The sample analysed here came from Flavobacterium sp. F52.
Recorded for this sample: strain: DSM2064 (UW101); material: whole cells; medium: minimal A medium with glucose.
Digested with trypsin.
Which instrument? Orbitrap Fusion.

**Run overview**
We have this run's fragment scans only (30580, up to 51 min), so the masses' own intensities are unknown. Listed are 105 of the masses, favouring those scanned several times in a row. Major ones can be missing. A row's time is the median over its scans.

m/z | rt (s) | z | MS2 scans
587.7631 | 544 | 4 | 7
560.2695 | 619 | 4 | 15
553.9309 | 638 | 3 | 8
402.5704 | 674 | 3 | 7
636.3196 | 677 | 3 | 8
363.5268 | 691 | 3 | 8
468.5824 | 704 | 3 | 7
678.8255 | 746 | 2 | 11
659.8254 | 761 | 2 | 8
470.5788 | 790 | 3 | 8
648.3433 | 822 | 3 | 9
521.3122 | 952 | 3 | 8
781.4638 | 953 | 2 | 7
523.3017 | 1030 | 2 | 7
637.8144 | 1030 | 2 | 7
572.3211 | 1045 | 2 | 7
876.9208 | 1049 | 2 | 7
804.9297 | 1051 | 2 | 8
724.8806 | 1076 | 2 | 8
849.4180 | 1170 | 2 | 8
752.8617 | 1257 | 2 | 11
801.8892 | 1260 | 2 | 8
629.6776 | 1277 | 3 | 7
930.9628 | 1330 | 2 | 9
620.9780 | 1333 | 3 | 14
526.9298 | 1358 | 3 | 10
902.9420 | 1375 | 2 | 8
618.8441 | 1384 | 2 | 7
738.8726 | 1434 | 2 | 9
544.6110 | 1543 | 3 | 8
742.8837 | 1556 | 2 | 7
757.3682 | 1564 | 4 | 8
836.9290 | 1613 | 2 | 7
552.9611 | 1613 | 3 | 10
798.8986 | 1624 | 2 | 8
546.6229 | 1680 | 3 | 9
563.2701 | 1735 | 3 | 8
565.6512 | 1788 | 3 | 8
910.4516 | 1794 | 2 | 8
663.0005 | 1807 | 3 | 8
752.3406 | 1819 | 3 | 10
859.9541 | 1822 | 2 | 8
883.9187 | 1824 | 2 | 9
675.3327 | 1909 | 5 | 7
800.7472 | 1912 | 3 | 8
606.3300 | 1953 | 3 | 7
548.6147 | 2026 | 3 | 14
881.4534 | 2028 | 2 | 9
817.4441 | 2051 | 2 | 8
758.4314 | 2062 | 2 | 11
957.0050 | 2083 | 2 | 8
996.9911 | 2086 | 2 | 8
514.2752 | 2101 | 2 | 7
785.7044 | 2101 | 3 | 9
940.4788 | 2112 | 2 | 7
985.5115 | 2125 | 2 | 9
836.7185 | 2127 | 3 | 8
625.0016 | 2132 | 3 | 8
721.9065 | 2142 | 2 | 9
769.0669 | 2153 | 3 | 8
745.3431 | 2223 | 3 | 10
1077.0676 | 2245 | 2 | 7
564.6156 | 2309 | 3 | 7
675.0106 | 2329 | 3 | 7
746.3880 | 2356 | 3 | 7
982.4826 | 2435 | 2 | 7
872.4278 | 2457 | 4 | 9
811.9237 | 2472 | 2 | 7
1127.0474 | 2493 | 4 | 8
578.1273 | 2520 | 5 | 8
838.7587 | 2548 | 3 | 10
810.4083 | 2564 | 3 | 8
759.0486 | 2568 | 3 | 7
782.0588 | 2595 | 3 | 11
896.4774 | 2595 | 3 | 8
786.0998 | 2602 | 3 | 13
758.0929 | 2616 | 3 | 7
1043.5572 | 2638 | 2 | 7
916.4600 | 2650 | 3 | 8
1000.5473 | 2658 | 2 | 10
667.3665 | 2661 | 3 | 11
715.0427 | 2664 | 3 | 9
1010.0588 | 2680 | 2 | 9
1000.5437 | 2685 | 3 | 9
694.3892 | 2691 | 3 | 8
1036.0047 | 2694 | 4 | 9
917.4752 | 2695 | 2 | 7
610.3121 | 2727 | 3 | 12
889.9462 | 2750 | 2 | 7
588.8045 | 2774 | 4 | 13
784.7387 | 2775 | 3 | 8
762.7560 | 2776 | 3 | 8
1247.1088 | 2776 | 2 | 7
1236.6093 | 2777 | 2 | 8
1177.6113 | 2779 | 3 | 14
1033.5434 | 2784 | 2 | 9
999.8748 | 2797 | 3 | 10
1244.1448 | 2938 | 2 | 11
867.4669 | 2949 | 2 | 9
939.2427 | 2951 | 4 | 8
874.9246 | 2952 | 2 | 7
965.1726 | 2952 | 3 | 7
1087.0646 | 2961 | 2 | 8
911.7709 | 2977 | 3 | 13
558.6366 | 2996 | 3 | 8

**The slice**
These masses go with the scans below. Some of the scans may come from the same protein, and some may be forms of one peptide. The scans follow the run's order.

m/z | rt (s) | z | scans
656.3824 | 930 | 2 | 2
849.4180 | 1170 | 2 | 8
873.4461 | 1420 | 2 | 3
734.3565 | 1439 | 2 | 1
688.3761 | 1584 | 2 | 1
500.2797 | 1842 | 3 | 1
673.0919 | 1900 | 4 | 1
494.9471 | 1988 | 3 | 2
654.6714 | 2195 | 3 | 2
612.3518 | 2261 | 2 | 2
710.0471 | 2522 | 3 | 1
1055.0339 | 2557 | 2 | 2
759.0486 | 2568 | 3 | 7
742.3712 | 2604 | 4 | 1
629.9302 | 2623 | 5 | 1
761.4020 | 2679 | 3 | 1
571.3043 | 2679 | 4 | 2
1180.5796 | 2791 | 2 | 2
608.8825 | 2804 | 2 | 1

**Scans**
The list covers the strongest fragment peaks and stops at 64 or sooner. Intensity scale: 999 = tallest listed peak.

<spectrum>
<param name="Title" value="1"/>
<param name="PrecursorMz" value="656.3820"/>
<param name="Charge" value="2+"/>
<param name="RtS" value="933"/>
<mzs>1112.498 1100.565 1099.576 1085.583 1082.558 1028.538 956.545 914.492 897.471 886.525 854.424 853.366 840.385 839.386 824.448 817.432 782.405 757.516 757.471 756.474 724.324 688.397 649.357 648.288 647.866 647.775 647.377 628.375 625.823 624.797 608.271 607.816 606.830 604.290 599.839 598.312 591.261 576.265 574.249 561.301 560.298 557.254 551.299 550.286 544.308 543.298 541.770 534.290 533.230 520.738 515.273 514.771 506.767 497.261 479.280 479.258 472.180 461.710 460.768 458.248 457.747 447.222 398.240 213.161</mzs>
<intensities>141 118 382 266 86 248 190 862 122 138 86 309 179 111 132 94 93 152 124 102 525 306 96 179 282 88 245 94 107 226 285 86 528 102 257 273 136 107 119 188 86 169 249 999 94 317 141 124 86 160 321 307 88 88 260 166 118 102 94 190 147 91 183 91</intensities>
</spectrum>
Fragment ions: 628.375 is y5+, 756.474 is y6+ +K, 956.545 is y8+ +AE, 1085.583 is y9+ +E, 543.298 is y9++, 599.839 is y10++ +I, 534.290 is y9-H2O++, 647.377 is p-H2O++, 647.866 is p-NH3++
Match: LIEAEKDKLPR (confidence 99%)

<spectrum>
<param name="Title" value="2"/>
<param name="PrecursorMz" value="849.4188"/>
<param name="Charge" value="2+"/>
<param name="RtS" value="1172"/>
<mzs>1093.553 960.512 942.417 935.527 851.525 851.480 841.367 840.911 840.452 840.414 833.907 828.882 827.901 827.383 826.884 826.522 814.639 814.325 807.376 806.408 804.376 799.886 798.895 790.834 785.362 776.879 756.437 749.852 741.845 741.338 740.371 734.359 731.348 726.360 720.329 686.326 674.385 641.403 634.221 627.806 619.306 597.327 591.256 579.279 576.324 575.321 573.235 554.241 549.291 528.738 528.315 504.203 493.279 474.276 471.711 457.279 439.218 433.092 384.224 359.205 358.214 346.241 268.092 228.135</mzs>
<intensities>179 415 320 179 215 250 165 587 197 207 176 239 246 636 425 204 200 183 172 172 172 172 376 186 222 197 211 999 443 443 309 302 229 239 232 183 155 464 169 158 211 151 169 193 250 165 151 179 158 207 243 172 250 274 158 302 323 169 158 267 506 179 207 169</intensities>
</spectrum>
Fragment ions: 439.218 is y3+ +YEK, 554.241 is y4+ +D, 942.417 is y7+ +PQY, 471.711 is y7++, 798.895 is y13++, 358.214 is b3+ +TKQ, 457.279 is b4+ +V, 528.315 is b5+ +A, 641.403 is b6+ +L, 756.437 is b7+ +N(deam), 840.414 is p-H2O++, 840.911 is p-NH3++
Match: TKQVALN(deam)PQYDYEK (confidence 60%)

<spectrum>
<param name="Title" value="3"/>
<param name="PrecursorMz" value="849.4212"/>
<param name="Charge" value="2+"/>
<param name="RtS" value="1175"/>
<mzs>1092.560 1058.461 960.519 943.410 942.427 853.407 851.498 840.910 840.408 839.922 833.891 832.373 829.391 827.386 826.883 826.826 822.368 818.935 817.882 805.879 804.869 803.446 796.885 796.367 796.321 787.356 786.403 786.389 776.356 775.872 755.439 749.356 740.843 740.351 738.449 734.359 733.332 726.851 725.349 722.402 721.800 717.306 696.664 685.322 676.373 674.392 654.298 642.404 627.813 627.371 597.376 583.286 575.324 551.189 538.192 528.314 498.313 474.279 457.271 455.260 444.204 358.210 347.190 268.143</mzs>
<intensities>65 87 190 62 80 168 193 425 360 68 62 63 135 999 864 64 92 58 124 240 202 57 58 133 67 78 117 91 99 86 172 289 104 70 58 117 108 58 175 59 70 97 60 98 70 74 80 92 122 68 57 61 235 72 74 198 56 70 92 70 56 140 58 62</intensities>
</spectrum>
Fragment ions: 474.279 is y4+, 575.324 is y5+ +T, 674.392 is y6+ +V, 960.519 is y9+ +GTQ, 627.813 is y11++ +YM, 685.322 is y12++ +D, 749.356 is y13++ +Q, 444.204 is b4+, 776.356 is b14++, 740.351 is y13-H2O++, 740.843 is y13-NH3++, 840.408 is p-H2O++, 840.910 is p-NH3++, 538.192 is internal QDYM
Match: TVQDYMGTQVTGNRK (confidence 10%); alternatively TVQDYMGTQVTGGGRK (confidence 10%); alternatively TKQVALNPQ(deam)YDYEK (confidence 5%)

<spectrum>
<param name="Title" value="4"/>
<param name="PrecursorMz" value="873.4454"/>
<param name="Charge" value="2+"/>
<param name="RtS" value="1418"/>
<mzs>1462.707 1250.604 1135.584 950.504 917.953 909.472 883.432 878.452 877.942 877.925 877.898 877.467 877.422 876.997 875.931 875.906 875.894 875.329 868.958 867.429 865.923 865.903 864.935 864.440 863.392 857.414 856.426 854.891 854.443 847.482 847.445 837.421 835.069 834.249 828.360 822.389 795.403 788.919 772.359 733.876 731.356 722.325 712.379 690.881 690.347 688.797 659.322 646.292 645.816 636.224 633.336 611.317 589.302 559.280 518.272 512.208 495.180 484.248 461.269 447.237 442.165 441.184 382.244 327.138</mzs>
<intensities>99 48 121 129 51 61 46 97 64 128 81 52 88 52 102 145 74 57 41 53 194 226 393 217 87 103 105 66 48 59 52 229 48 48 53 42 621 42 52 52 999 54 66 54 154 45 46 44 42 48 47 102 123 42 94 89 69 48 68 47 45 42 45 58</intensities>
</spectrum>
Fragment ions: 447.237 is y4+, 518.272 is y5+ +A, 589.302 is y6+ +A, 690.347 is y7+ +T, 837.421 is y8+ +F, 950.504 is y9+ +L, 1135.584 is y11+ +NA, 1250.604 is y12+ +D, 731.356 is y14++ +PN, 795.403 is y15++ +K, 382.244 is b4+, 611.317 is b6+ +ND, 909.472 is b9+ +NAL, 559.280 is y11-H2O++, 733.876 is b15-H2O++, 864.440 is p-H2O++, 864.935 is p-NH3++, 512.208 is internal PNDNA
Match: GVKPNDNALFTAAQGSR (confidence 99%)

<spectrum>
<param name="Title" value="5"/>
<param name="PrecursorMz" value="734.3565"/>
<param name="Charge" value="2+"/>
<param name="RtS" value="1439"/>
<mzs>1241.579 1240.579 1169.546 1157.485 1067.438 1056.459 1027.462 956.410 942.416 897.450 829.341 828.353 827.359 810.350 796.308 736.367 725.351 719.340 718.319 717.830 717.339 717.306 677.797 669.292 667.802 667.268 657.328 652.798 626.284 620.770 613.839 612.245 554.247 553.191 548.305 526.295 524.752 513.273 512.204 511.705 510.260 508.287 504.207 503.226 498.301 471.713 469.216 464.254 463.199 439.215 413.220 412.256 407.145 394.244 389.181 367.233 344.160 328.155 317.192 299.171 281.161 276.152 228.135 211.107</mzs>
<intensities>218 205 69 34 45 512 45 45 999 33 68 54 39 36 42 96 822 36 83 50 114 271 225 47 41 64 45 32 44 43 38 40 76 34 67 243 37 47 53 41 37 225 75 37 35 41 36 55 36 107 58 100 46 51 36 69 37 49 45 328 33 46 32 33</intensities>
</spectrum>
Fragment ions: 276.152 is y2+ +EK, 439.215 is y3+ +Y, 554.247 is y4+ +D, 717.306 is y5+ +Y, 942.416 is y7+ +PQ, 471.713 is y7++, 1056.459 is y8+ +N, 1169.546 is y9+ +L, 1240.579 is y10+ +A, 228.135 is b2+ +QV, 299.171 is b3+ +A, 412.256 is b4+ +L, 526.295 is b5+ +N, 827.359 is y6-H2O+, 828.353 is y6-NH3+, 463.199 is y7-NH3++, 211.107 is b2-NH3+, 281.161 is b3-H2O+, 394.244 is b4-H2O+, 508.287 is b5-H2O+, 897.450 is b8-NH3+, 498.301 is a5+, 725.351 is p-H2O++, 389.181 is internal PQY, 503.226 is internal NPQY, 504.207 is internal PQYD, 667.268 is internal PQYDY, 796.308 is internal PQYDYE, 1241.579 is y10+ 13C
Match: QVALNPQYDYEK (confidence 99%)

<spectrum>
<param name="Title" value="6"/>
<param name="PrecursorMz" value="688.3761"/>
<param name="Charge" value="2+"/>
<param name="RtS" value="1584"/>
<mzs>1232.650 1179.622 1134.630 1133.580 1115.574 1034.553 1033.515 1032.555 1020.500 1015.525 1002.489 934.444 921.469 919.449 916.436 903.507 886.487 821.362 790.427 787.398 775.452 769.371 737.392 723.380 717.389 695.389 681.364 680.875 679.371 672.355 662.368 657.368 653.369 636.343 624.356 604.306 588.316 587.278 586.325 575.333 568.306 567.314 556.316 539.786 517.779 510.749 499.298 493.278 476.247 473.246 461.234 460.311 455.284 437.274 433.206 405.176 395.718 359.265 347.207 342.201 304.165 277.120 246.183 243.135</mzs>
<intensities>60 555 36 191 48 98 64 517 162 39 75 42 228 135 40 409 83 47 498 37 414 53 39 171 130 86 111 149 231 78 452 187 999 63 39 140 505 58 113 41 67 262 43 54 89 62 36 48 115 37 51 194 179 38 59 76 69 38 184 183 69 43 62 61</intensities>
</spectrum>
Fragment ions: 499.298 is y4+, 556.316 is y5+ +G, 653.369 is y6+ +P, 790.427 is y7+ +H, 395.718 is y7++, 921.469 is y8+ +M, 461.234 is y8++, 1034.553 is y9+ +I, 517.779 is y9++, 567.314 is y10++ +V, 243.135 is b2+ +EI, 342.201 is b3+ +V, 455.284 is b4+ +I, 586.325 is b5+ +M, 723.380 is b6+ +H, 636.343 is y6-NH3+, 437.274 is b4-H2O+, 568.306 is b5-H2O+, 695.389 is a6+, 679.371 is p-H2O++
Match: EIVIMHPGPINR (confidence 99%)

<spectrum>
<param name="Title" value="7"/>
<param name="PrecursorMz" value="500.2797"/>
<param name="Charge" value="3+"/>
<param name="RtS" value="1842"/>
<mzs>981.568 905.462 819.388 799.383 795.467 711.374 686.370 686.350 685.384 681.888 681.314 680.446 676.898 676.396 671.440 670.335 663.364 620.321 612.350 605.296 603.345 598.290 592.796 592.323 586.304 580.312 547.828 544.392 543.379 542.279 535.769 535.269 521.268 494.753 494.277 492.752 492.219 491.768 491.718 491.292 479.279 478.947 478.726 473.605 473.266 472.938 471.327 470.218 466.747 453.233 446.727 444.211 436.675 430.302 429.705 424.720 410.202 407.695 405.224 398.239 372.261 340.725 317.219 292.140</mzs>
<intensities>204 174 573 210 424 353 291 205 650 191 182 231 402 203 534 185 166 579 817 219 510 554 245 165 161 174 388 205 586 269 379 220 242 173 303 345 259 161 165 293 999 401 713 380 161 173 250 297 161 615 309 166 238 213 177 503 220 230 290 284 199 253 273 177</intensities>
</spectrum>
Fragment ions: 317.219 is y3+ +GIK, 430.302 is y4+ +L, 543.379 is y5+ +L, 680.446 is y6+ +H, 340.725 is y6++, 795.467 is y7+ +D, 398.239 is y7++, 981.568 is y9+ +SV, 491.292 is y9++, 547.828 is y10++ +L, 612.350 is y11++ +E, 676.396 is y12++ +K, 605.296 is b5+, 819.388 is b7+ +VD, 410.202 is b7++, 478.726 is b8++ +H, 535.269 is b9++ +L, 620.321 is b11++ +LG, 603.345 is y11-H2O++, 686.350 is b6-H2O+, 470.218 is b8-NH3++, 478.947 is p-CH4SO+++, 494.277 is p-H2O+++
Match: M(ox)KELSVDHLLGIK (confidence 99%)

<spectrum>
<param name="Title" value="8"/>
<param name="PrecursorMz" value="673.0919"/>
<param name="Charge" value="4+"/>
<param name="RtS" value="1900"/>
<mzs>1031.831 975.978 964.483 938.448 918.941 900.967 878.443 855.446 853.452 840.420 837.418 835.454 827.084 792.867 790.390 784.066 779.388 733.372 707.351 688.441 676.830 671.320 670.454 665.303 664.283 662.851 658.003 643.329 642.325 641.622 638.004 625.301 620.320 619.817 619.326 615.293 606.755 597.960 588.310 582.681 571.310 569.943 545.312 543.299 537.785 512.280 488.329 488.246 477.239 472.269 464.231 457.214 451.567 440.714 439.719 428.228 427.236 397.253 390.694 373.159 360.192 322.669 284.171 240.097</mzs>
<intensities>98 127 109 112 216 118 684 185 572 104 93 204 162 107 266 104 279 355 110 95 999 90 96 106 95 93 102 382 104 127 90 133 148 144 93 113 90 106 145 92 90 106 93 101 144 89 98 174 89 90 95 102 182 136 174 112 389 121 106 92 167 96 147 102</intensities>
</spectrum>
Fragment ions: 284.171 is y2+ +HK, 397.253 is y3+ +I, 512.280 is y4+ +D, 643.329 is y5+ +M, 853.452 is y7+ +PL, 427.236 is y7++, 642.325 is b5+, 779.388 is b6+ +H, 878.443 is b7+ +V, 439.719 is b7++, 488.246 is b8++ +P, 537.785 is b9++ +V, 619.326 is b10++ +Y, 676.830 is b11++ +D, 451.567 is b11+++, 733.372 is b12++ +L, 790.390 is b13++ +N, 569.943 is b14+++ +Q, 918.941 is b15++ +E, 835.454 is y7-H2O+, 964.483 is y8-H2O+, 625.301 is b5-NH3+, 360.192 is internal PVY, 707.351 is internal PLMDIH
Match: IEQRN(deam)HVPVYDLNQEPLMDIHK (confidence 90%); alternatively IEQ(deam)RNHVPVYDLNQEPLMDIHK (confidence 10%)

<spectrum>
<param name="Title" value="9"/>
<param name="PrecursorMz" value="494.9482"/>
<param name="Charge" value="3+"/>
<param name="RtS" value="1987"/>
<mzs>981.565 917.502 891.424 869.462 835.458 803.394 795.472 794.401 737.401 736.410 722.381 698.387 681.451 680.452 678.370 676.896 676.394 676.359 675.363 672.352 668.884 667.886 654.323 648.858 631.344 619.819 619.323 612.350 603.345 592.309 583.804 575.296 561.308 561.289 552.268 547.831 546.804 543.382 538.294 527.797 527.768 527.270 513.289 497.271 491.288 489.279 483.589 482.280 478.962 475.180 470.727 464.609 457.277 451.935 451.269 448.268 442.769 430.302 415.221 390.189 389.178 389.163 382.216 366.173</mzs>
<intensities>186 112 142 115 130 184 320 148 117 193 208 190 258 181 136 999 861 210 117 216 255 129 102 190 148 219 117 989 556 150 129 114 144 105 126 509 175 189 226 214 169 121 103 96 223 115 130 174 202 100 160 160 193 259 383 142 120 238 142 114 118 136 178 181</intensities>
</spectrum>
Against scan 7, the neutral mass is about 15.99 Da lighter. The peaks in common include scan 7's y5+, y6+, y7+, y9+, y9++, y10++, y11++ and y12++. Shifted by that mass, divided by the ion's charge: scan 7's b7+ to 803.394, b8++ to 470.727, b9++ to 527.270.
Fragment ions: 430.302 is y4+, 543.382 is y5+ +L, 680.452 is y6+ +H, 795.472 is y7+ +D, 981.565 is y9+ +SV, 491.288 is y9++, 547.831 is y10++ +L, 612.350 is y11++ +E, 676.394 is y12++ +K, 451.269 is y12+++, 389.178 is b3+ +MKE, 803.394 is b7+, 470.727 is b8++ +H, 527.270 is b9++ +L, 482.280 is y9-H2O++, 603.345 is y11-H2O++, 667.886 is y12-NH3++, 575.296 is b10-NH3++, 489.279 is p-NH3+++, 366.173 is internal DHL, 676.896 is y12++ 13C
Match: MKELSVDHLLGIK (confidence 99%)

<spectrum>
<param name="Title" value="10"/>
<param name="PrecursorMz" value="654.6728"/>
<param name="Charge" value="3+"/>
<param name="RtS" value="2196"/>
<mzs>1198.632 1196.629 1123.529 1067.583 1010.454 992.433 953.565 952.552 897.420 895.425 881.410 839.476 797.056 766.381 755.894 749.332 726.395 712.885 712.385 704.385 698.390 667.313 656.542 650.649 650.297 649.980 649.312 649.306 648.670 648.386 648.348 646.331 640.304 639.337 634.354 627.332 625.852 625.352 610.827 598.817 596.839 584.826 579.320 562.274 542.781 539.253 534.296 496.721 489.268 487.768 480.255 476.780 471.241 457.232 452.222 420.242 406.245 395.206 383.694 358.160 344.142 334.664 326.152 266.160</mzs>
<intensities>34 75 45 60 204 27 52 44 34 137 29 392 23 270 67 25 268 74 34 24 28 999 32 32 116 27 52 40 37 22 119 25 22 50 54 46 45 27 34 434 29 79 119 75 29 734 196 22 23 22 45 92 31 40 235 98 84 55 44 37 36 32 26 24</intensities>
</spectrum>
Fragment ions: 395.206 is y3+ +YGR, 452.222 is y4+ +G, 539.253 is y5+ +S, 667.313 is y6+ +Q, 766.381 is y7+ +V, 383.694 is y7++, 895.425 is y8+ +E, 1010.454 is y9+ +D, 1123.529 is y10+ +L, 562.274 is y10++, 266.160 is b2+ +KH, 480.255 is b4+ +DV, 579.320 is b5+ +V, 726.395 is b6+ +F, 839.476 is b7+ +I, 420.242 is b7++, 952.552 is b8+ +L, 476.780 is b8++, 1067.583 is b9+ +D, 534.296 is b9++, 1196.629 is b10+ +E, 598.817 is b10++, 648.348 is b11++ +V, 712.385 is b12++ +Q, 755.894 is b13++ +S, 649.306 is y6-H2O+, 650.297 is y6-NH3+, 992.433 is y9-H2O+, 496.721 is y9-H2O++, 639.337 is b11-H2O++, 648.670 is p-H2O+++, 344.142 is internal DEV, 358.160 is internal LDE, 471.241 is internal ILDE, 489.268 is internal FILD
Match: KHDVVFILDEVQSGYGR (confidence 99%)

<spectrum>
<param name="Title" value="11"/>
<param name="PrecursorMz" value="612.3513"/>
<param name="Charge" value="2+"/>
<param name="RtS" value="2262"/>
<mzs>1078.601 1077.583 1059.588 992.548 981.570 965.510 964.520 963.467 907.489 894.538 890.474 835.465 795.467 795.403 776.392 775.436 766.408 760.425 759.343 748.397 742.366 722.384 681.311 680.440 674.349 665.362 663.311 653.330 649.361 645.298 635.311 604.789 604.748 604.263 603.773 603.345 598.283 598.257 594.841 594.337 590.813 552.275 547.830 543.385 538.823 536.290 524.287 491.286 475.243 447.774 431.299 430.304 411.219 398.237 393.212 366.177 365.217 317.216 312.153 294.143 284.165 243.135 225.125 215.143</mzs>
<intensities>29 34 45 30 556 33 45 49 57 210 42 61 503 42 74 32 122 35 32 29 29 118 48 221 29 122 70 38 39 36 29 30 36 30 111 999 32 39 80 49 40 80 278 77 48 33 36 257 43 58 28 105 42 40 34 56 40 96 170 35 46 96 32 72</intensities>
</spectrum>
Compared with scan 9, the neutral mass is about 259.13 Da lighter. Recurring here: that scan's y4+, y5+, y6+, y7+, y9+, y9++ and y10++.
Fragment ions: 317.216 is y3+ +GIK, 430.304 is y4+ +L, 543.385 is y5+ +L, 680.440 is y6+ +H, 795.467 is y7+ +D, 398.237 is y7++, 894.538 is y8+ +V, 447.774 is y8++, 981.570 is y9+ +S, 491.286 is y9++, 547.830 is y10++ +L, 243.135 is b2+ +EL, 681.311 is b6+, 907.489 is b8+ +LL, 964.520 is b9+ +G, 1077.583 is b10+ +I, 538.823 is y10-H2O++, 225.125 is b2-H2O+, 312.153 is b3-H2O+, 411.219 is b4-H2O+, 663.311 is b6-H2O+, 776.392 is b7-H2O+, 1059.588 is b10-H2O+, 215.143 is a2+, 603.345 is p-H2O++, 366.177 is internal DHL
Match: ELSVDHLLGIK (confidence 99%)

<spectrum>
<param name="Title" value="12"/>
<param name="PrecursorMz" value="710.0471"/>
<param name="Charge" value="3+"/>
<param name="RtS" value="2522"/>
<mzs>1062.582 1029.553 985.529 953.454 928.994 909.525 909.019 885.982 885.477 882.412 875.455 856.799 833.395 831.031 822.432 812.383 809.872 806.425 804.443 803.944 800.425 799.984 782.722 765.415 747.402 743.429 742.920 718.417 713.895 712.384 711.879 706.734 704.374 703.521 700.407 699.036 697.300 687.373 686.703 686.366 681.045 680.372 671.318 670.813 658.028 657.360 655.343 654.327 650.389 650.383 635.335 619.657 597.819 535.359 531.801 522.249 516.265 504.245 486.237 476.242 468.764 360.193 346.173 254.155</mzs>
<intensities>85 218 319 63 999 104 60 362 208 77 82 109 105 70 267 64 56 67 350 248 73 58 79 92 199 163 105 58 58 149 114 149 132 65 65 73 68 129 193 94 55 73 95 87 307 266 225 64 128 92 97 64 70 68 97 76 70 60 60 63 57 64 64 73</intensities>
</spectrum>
Fragment ions: 535.359 is y4+, 650.389 is y5+ +D, 765.415 is y6+ +D, 822.432 is y7+ +G, 655.343 is y11++, 711.879 is y12++ +L, 747.402 is y13++ +A, 803.944 is y14++ +L, 885.477 is y15++ +Y, 928.994 is y16++ +S, 985.529 is y17++ +L, 657.360 is y17+++, 686.366 is y18+++ +S, 522.249 is b5+, 635.335 is b6+ +L, 1062.582 is b10+, 531.801 is b10++, 504.245 is b5-H2O+, 704.374 is p-NH3+++, 686.703 is y18+++ 13C, 712.384 is y12++ 13C, 804.443 is y14++ 13C, 885.982 is y15++ 13C
Match: ASLSYLALKDMLGDDLFKK (confidence 99%)

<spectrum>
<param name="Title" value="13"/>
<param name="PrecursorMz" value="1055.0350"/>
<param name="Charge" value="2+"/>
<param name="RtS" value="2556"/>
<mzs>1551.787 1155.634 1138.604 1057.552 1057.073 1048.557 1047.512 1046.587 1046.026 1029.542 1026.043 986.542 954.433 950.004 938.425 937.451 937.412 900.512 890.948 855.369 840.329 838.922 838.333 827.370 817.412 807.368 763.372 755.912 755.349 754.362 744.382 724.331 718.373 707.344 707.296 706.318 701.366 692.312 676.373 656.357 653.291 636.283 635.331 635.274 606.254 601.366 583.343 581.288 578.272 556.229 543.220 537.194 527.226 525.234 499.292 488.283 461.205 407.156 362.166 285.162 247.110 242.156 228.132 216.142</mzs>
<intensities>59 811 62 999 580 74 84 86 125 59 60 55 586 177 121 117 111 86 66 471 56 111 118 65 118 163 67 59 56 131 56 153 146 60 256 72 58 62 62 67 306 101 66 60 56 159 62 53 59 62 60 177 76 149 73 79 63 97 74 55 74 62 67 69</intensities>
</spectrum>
Fragment ions: 718.373 is y6+, 1155.634 is y10+, 407.156 is b3+ +QYD, 653.291 is b5+ +FV, 724.331 is b6+ +A, 855.369 is b7+ +M, 954.433 is b8+ +V, 1138.604 is y10-NH3+, 537.194 is b4-NH3+, 706.318 is b6-H2O+, 707.296 is b6-NH3+, 937.412 is b8-NH3+, 827.370 is a7+, 1046.026 is p-H2O++, 525.234 is internal YDFV
Match: QYDFVAMVPLQVQNSIEK (confidence 90%)

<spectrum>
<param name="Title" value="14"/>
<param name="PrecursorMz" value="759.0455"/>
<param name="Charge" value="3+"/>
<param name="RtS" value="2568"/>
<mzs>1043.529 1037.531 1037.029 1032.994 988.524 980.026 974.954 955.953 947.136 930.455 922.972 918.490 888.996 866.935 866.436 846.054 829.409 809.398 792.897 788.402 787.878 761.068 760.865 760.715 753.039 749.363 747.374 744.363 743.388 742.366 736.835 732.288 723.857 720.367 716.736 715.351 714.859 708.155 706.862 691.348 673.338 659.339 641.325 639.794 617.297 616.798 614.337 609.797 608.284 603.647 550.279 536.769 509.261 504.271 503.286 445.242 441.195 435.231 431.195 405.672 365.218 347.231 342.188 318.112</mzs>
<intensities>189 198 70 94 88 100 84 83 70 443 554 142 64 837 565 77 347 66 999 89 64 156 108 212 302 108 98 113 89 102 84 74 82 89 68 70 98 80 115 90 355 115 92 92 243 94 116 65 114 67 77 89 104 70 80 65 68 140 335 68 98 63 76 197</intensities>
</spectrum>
Fragment ions: 365.218 is y3+ +AFK, 641.325 is y5+ +FE, 742.366 is y6+ +T, 829.409 is y7+ +S, 930.455 is y8+ +T, 1043.529 is y9+ +L, 744.363 is y13++, 787.878 is y14++ +S, 614.337 is b5+, 788.402 is b7+ +SS, 616.798 is b11++, 673.338 is b12++ +L, 723.857 is b13++ +T, 955.953 is b17++, 342.188 is b6-H2O++, 435.231 is b8-H2O++, 550.279 is b10-H2O++, 608.284 is b11-NH3++, 714.859 is b13-H2O++, 715.351 is b13-NH3++, 809.398 is b15-NH3++, 753.039 is p-H2O+++
Match: RFPNVSSVETDLTSTFEAFK (confidence 90%)

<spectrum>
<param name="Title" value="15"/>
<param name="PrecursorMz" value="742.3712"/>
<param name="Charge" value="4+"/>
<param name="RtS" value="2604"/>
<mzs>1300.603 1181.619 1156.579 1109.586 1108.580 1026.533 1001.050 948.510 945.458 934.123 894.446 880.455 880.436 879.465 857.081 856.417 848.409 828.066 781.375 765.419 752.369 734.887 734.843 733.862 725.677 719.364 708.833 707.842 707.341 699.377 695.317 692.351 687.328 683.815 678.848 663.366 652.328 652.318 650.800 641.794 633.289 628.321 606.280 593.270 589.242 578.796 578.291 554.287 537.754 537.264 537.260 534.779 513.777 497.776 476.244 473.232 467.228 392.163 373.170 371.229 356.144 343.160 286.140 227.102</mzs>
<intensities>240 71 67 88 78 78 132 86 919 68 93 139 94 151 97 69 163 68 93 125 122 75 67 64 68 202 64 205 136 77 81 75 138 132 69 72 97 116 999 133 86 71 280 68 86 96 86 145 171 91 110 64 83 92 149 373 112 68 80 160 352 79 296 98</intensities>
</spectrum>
Fragment ions: 606.280 is y4+, 719.364 is y5+ +L, 848.409 is y6+ +E, 945.458 is y7+ +P, 473.232 is y7++, 537.754 is y8++ +E, 1300.603 is y10+ +PE, 650.800 is y10++, 707.341 is y11++ +L, 894.446 is y22+++, 286.140 is b3+ +GLD, 476.244 is b9++, 593.270 is y9-H2O++, 641.794 is y10-H2O++, 227.102 is internal PE, 356.144 is internal PEE, 695.317 is internal PEEPEL, 707.842 is y11++ 13C
Match: GLDISNITHVINFELPEEPELYMHR (confidence 90%)

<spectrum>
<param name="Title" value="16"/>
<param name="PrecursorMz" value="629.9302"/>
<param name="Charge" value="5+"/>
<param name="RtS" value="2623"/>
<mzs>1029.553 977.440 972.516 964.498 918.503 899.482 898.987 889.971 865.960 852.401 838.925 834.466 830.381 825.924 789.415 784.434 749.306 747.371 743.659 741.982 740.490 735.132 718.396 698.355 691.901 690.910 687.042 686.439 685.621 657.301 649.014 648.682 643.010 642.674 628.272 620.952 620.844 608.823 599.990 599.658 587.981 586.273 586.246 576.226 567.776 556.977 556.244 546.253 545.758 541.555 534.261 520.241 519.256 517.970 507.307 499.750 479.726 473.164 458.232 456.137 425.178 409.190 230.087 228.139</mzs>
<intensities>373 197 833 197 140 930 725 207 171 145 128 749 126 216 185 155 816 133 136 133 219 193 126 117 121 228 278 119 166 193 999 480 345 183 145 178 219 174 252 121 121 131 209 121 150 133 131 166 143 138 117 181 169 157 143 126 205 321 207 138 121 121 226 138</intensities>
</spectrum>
Fragment ions: 690.910 is y11++, 834.466 is y14++ +TAD, 898.987 is y15++ +E, 599.658 is y15+++, 972.516 is y16++ +F, 648.682 is y16+++, 520.241 is b4+, 749.306 is b6+ +ND, 889.971 is y15-H2O++, 425.178 is internal TADH, 473.164 is internal NEND, 599.990 is y15+++ 13C, 649.014 is y16+++ 13C, 899.482 is y15++ 13C
Match: YINENDINLIFETADHFKEVINRPIK (confidence 90%)

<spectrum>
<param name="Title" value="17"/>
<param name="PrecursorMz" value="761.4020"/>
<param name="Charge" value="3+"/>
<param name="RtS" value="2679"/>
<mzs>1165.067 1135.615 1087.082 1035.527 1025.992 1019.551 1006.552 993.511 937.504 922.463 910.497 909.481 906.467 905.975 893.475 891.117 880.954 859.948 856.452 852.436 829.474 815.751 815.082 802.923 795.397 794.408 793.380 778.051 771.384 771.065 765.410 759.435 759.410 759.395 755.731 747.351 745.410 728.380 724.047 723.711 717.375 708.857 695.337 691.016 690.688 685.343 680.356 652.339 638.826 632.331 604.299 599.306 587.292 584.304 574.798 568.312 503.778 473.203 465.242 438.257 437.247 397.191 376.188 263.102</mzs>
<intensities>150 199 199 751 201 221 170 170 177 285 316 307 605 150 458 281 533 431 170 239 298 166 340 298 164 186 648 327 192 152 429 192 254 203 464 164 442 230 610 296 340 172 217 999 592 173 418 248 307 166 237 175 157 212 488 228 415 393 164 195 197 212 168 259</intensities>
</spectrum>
Fragment ions: 765.410 is y6+, 893.475 is y7+ +Q, 1006.552 is y8+ +I, 503.778 is y8++, 632.331 is y10++ +EQ, 745.410 is y12++ +LL, 802.923 is y13++ +D, 859.948 is y14++ +N, 909.481 is y15++ +V, 652.339 is y16+++ +H, 1035.527 is y17++ +D, 690.688 is y17+++, 723.711 is y18+++ +V, 465.242 is b4+, 793.380 is b7+ +VND, 397.191 is b7++, 906.467 is b8+ +L, 1019.551 is b9+ +L, 574.798 is b10++ +E, 638.826 is b11++ +Q, 759.395 is b13++ +IQ, 880.954 is b15++ +KD, 937.504 is b16++ +L, 680.356 is y11-NH3++, 794.408 is y13-NH3++, 437.247 is a4+, 755.731 is p-NH3+++, 263.102 is internal FD, 376.188 is internal DLF, 724.047 is y18+++ 13C
Match: IVDHVNDLLEQIQKDLFDK (confidence 99%)

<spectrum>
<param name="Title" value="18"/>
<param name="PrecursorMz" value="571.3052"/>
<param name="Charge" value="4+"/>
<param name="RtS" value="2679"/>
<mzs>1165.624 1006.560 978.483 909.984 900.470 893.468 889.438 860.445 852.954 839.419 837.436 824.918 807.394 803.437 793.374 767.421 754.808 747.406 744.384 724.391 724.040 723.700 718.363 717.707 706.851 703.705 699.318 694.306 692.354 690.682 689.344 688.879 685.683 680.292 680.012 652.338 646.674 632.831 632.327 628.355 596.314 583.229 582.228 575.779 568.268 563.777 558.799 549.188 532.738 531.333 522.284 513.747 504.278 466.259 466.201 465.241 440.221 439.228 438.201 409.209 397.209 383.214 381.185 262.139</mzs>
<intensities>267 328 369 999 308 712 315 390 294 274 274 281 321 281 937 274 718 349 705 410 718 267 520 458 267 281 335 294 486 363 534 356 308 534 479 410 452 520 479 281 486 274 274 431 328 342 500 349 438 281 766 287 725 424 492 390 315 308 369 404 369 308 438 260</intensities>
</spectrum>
Same neutral mass as scan 17, in a different charge state and at about the same time. Shared peaks include that scan's b4+, b7+, y7+, y8+, y10++, y16+++, y17+++ and y18+++.
Fragment ions: 262.139 is y2+ +DK, 409.209 is y3+ +F, 522.284 is y4+ +L, 383.214 is y6++ +KD, 893.468 is y7+ +Q, 1006.560 is y8+ +I, 632.327 is y10++ +EQ, 688.879 is y11++ +L, 652.338 is y16+++, 690.682 is y17+++ +D, 723.700 is y18+++ +V, 465.241 is b4+, 793.374 is b7+ +VND, 504.278 is y4-H2O+, 747.406 is y6-H2O+, 558.799 is y9-H2O++, 900.470 is y15-H2O++, 889.438 is b8-NH3+, 466.201 is internal DHVN, 632.831 is y10++ 13C
Match: IVDHVNDLLEQIQKDLFDK (confidence 99%)

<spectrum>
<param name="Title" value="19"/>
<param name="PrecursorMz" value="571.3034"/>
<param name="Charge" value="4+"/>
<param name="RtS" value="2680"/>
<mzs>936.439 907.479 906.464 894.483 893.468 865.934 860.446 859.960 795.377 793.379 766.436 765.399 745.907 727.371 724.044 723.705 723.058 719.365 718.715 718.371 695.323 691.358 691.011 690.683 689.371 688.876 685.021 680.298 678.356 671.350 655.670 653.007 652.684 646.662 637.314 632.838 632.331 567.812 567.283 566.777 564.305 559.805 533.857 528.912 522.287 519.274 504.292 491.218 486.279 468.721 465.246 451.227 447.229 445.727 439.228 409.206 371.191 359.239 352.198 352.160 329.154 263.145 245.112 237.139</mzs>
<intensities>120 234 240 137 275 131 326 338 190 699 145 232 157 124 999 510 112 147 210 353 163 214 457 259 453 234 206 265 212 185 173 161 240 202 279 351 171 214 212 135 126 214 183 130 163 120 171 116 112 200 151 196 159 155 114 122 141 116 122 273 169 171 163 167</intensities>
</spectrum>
The same neutral mass as scan 17, in a different charge state and at about the same time. Recurring here: scan 17's b7+, b8+, y6+, y7+, y10++, y14++, y17+++ and y18+++.
Fragment ions: 409.206 is y3+ +FDK, 522.287 is y4+ +L, 637.314 is y5+ +D, 765.399 is y6+ +K, 893.468 is y7+ +Q, 567.812 is y9++ +QI, 632.331 is y10++ +E, 688.876 is y11++ +L, 859.960 is y14++ +NDL, 690.683 is y17+++ +DHV, 723.705 is y18+++ +V, 465.246 is b4+, 564.305 is b5+ +V, 678.356 is b6+ +N, 793.379 is b7+ +D, 906.464 is b8+ +L, 245.112 is y2-NH3+, 504.292 is y4-H2O+, 447.229 is b4-H2O+, 352.160 is internal VDH, 371.191 is internal LEQ, 451.227 is internal VDHV, 724.044 is y18+++ 13C
Match: IVDHVNDLLEQIQKDLFDK (confidence 99%)

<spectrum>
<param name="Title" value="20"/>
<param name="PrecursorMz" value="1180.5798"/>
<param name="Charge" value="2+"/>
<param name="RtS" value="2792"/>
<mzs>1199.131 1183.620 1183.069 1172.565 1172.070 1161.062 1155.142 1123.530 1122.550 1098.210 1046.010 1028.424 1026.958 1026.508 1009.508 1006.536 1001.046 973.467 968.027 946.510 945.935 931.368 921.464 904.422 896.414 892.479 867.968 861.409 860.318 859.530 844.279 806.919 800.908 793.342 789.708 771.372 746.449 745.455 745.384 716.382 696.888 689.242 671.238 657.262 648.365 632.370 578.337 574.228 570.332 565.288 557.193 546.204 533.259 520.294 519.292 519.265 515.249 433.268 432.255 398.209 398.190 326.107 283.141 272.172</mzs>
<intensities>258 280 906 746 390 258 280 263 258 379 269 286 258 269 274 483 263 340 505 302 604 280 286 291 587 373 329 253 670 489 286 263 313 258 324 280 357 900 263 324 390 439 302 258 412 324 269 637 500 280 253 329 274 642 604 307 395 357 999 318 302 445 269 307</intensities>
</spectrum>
Fragment ions: 432.255 is y4+, 519.292 is y5+ +S, 632.370 is y6+ +L, 745.455 is y7+ +L, 1009.508 is y21++, 574.228 is b8+, 689.242 is b9+ +N(deam), 860.318 is b12+ +GGG, 326.107 is b5-NH3+, 557.193 is b8-NH3+, 671.238 is b9-H2O+, 1172.070 is p-NH3++, 1172.565 is p-NH3++ 13C
Match: GGGGNSGSN(deam)GGGPSLMDVILLSSLGR (confidence 50%); alternatively GGGGN(deam)SGSNGGGPSLMDVILLSSLGR (confidence 10%)

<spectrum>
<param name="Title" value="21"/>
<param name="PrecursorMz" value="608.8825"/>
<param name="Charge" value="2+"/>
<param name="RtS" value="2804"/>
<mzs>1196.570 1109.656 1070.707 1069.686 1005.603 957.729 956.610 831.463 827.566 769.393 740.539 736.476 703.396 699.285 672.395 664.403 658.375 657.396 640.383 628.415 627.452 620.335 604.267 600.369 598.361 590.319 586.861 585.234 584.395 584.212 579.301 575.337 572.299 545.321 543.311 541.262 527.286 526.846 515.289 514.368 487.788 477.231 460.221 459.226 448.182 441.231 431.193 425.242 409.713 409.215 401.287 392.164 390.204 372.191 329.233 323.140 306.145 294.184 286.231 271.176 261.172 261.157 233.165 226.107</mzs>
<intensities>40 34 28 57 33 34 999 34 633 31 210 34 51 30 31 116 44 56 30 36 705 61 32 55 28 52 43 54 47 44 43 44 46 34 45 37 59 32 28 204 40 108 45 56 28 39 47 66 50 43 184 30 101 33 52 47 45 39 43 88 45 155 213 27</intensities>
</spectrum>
Fragment ions: 401.287 is y3+ +LLR, 514.368 is y4+ +L, 627.452 is y5+ +L, 740.539 is y6+ +I, 827.566 is y7+ +S, 956.610 is y8+ +E, 1069.686 is y9+ +L, 261.157 is b2+ +FL, 390.204 is b3+ +E, 477.231 is b4+ +S, 590.319 is b5+ +I, 703.396 is b6+ +L, 271.176 is y2-NH3+, 526.846 is y9-NH3++, 372.191 is b3-H2O+, 459.226 is b4-H2O+, 572.299 is b5-H2O+, 233.165 is a2+, 600.369 is p-NH3++
Match: FLESILLLLR (confidence 99%)

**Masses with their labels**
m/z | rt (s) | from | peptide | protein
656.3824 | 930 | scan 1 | LIEAEKDKLPR | DEAD/DEAH box helicase (A0A444VUD5)
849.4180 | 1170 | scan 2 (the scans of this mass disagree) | TKQVALN(deam)PQYDYEK (uncertain) | DUF541 domain-containing protein (A0ABY0M824), if the peptide is right
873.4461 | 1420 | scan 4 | GVKPNDNALFTAAQGSR | -
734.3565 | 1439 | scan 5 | QVALNPQYDYEK | DUF541 domain-containing protein (A0ABY0M824)
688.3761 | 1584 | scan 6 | EIVIMHPGPINR | pyrB
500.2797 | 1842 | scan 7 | M(ox)KELSVDHLLGIK | pyrB
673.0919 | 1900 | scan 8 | IEQRN(deam)HVPVYDLNQEPLMDIHK (site uncertain) | -
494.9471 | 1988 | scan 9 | MKELSVDHLLGIK | pyrB
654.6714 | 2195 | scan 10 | KHDVVFILDEVQSGYGR | -
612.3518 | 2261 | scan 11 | ELSVDHLLGIK | pyrB
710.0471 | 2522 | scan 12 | ASLSYLALKDMLGDDLFKK | -
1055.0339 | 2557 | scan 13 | QYDFVAMVPLQVQNSIEK | -
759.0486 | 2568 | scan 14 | RFPNVSSVETDLTSTFEAFK | -
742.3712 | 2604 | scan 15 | GLDISNITHVINFELPEEPELYMHR | DEAD/DEAH box helicase (A0A444VUD5)
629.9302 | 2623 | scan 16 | YINENDINLIFETADHFKEVINRPIK | pyrB
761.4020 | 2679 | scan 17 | IVDHVNDLLEQIQKDLFDK | -
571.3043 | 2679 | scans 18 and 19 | IVDHVNDLLEQIQKDLFDK | -
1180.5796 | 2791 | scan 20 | GGGGNSGSN(deam)GGGPSLMDVILLSSLGR (uncertain) | -
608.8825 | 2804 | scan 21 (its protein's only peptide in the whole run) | FLESILLLLR | BadM/Rrf2 family transcriptional regulator (A0A1G5AVK0) (rests on one peptide)

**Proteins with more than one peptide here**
- Scans 1 and 15: 2 peptides of DEAD/DEAH box helicase (NU08_3610, A0A444VUD5, Flavobacterium anhuiense). These scans cover residues 307-331 and 382-392 of its 449 residues.
- Scans 6, 7, 9, 11 and 16: 4 peptides of Aspartate carbamoyltransferase (pyrB, A0ABY0LSF1, Flavobacterium anhuiense). These scans cover residues 1-39 and 258-269 of its 309 residues.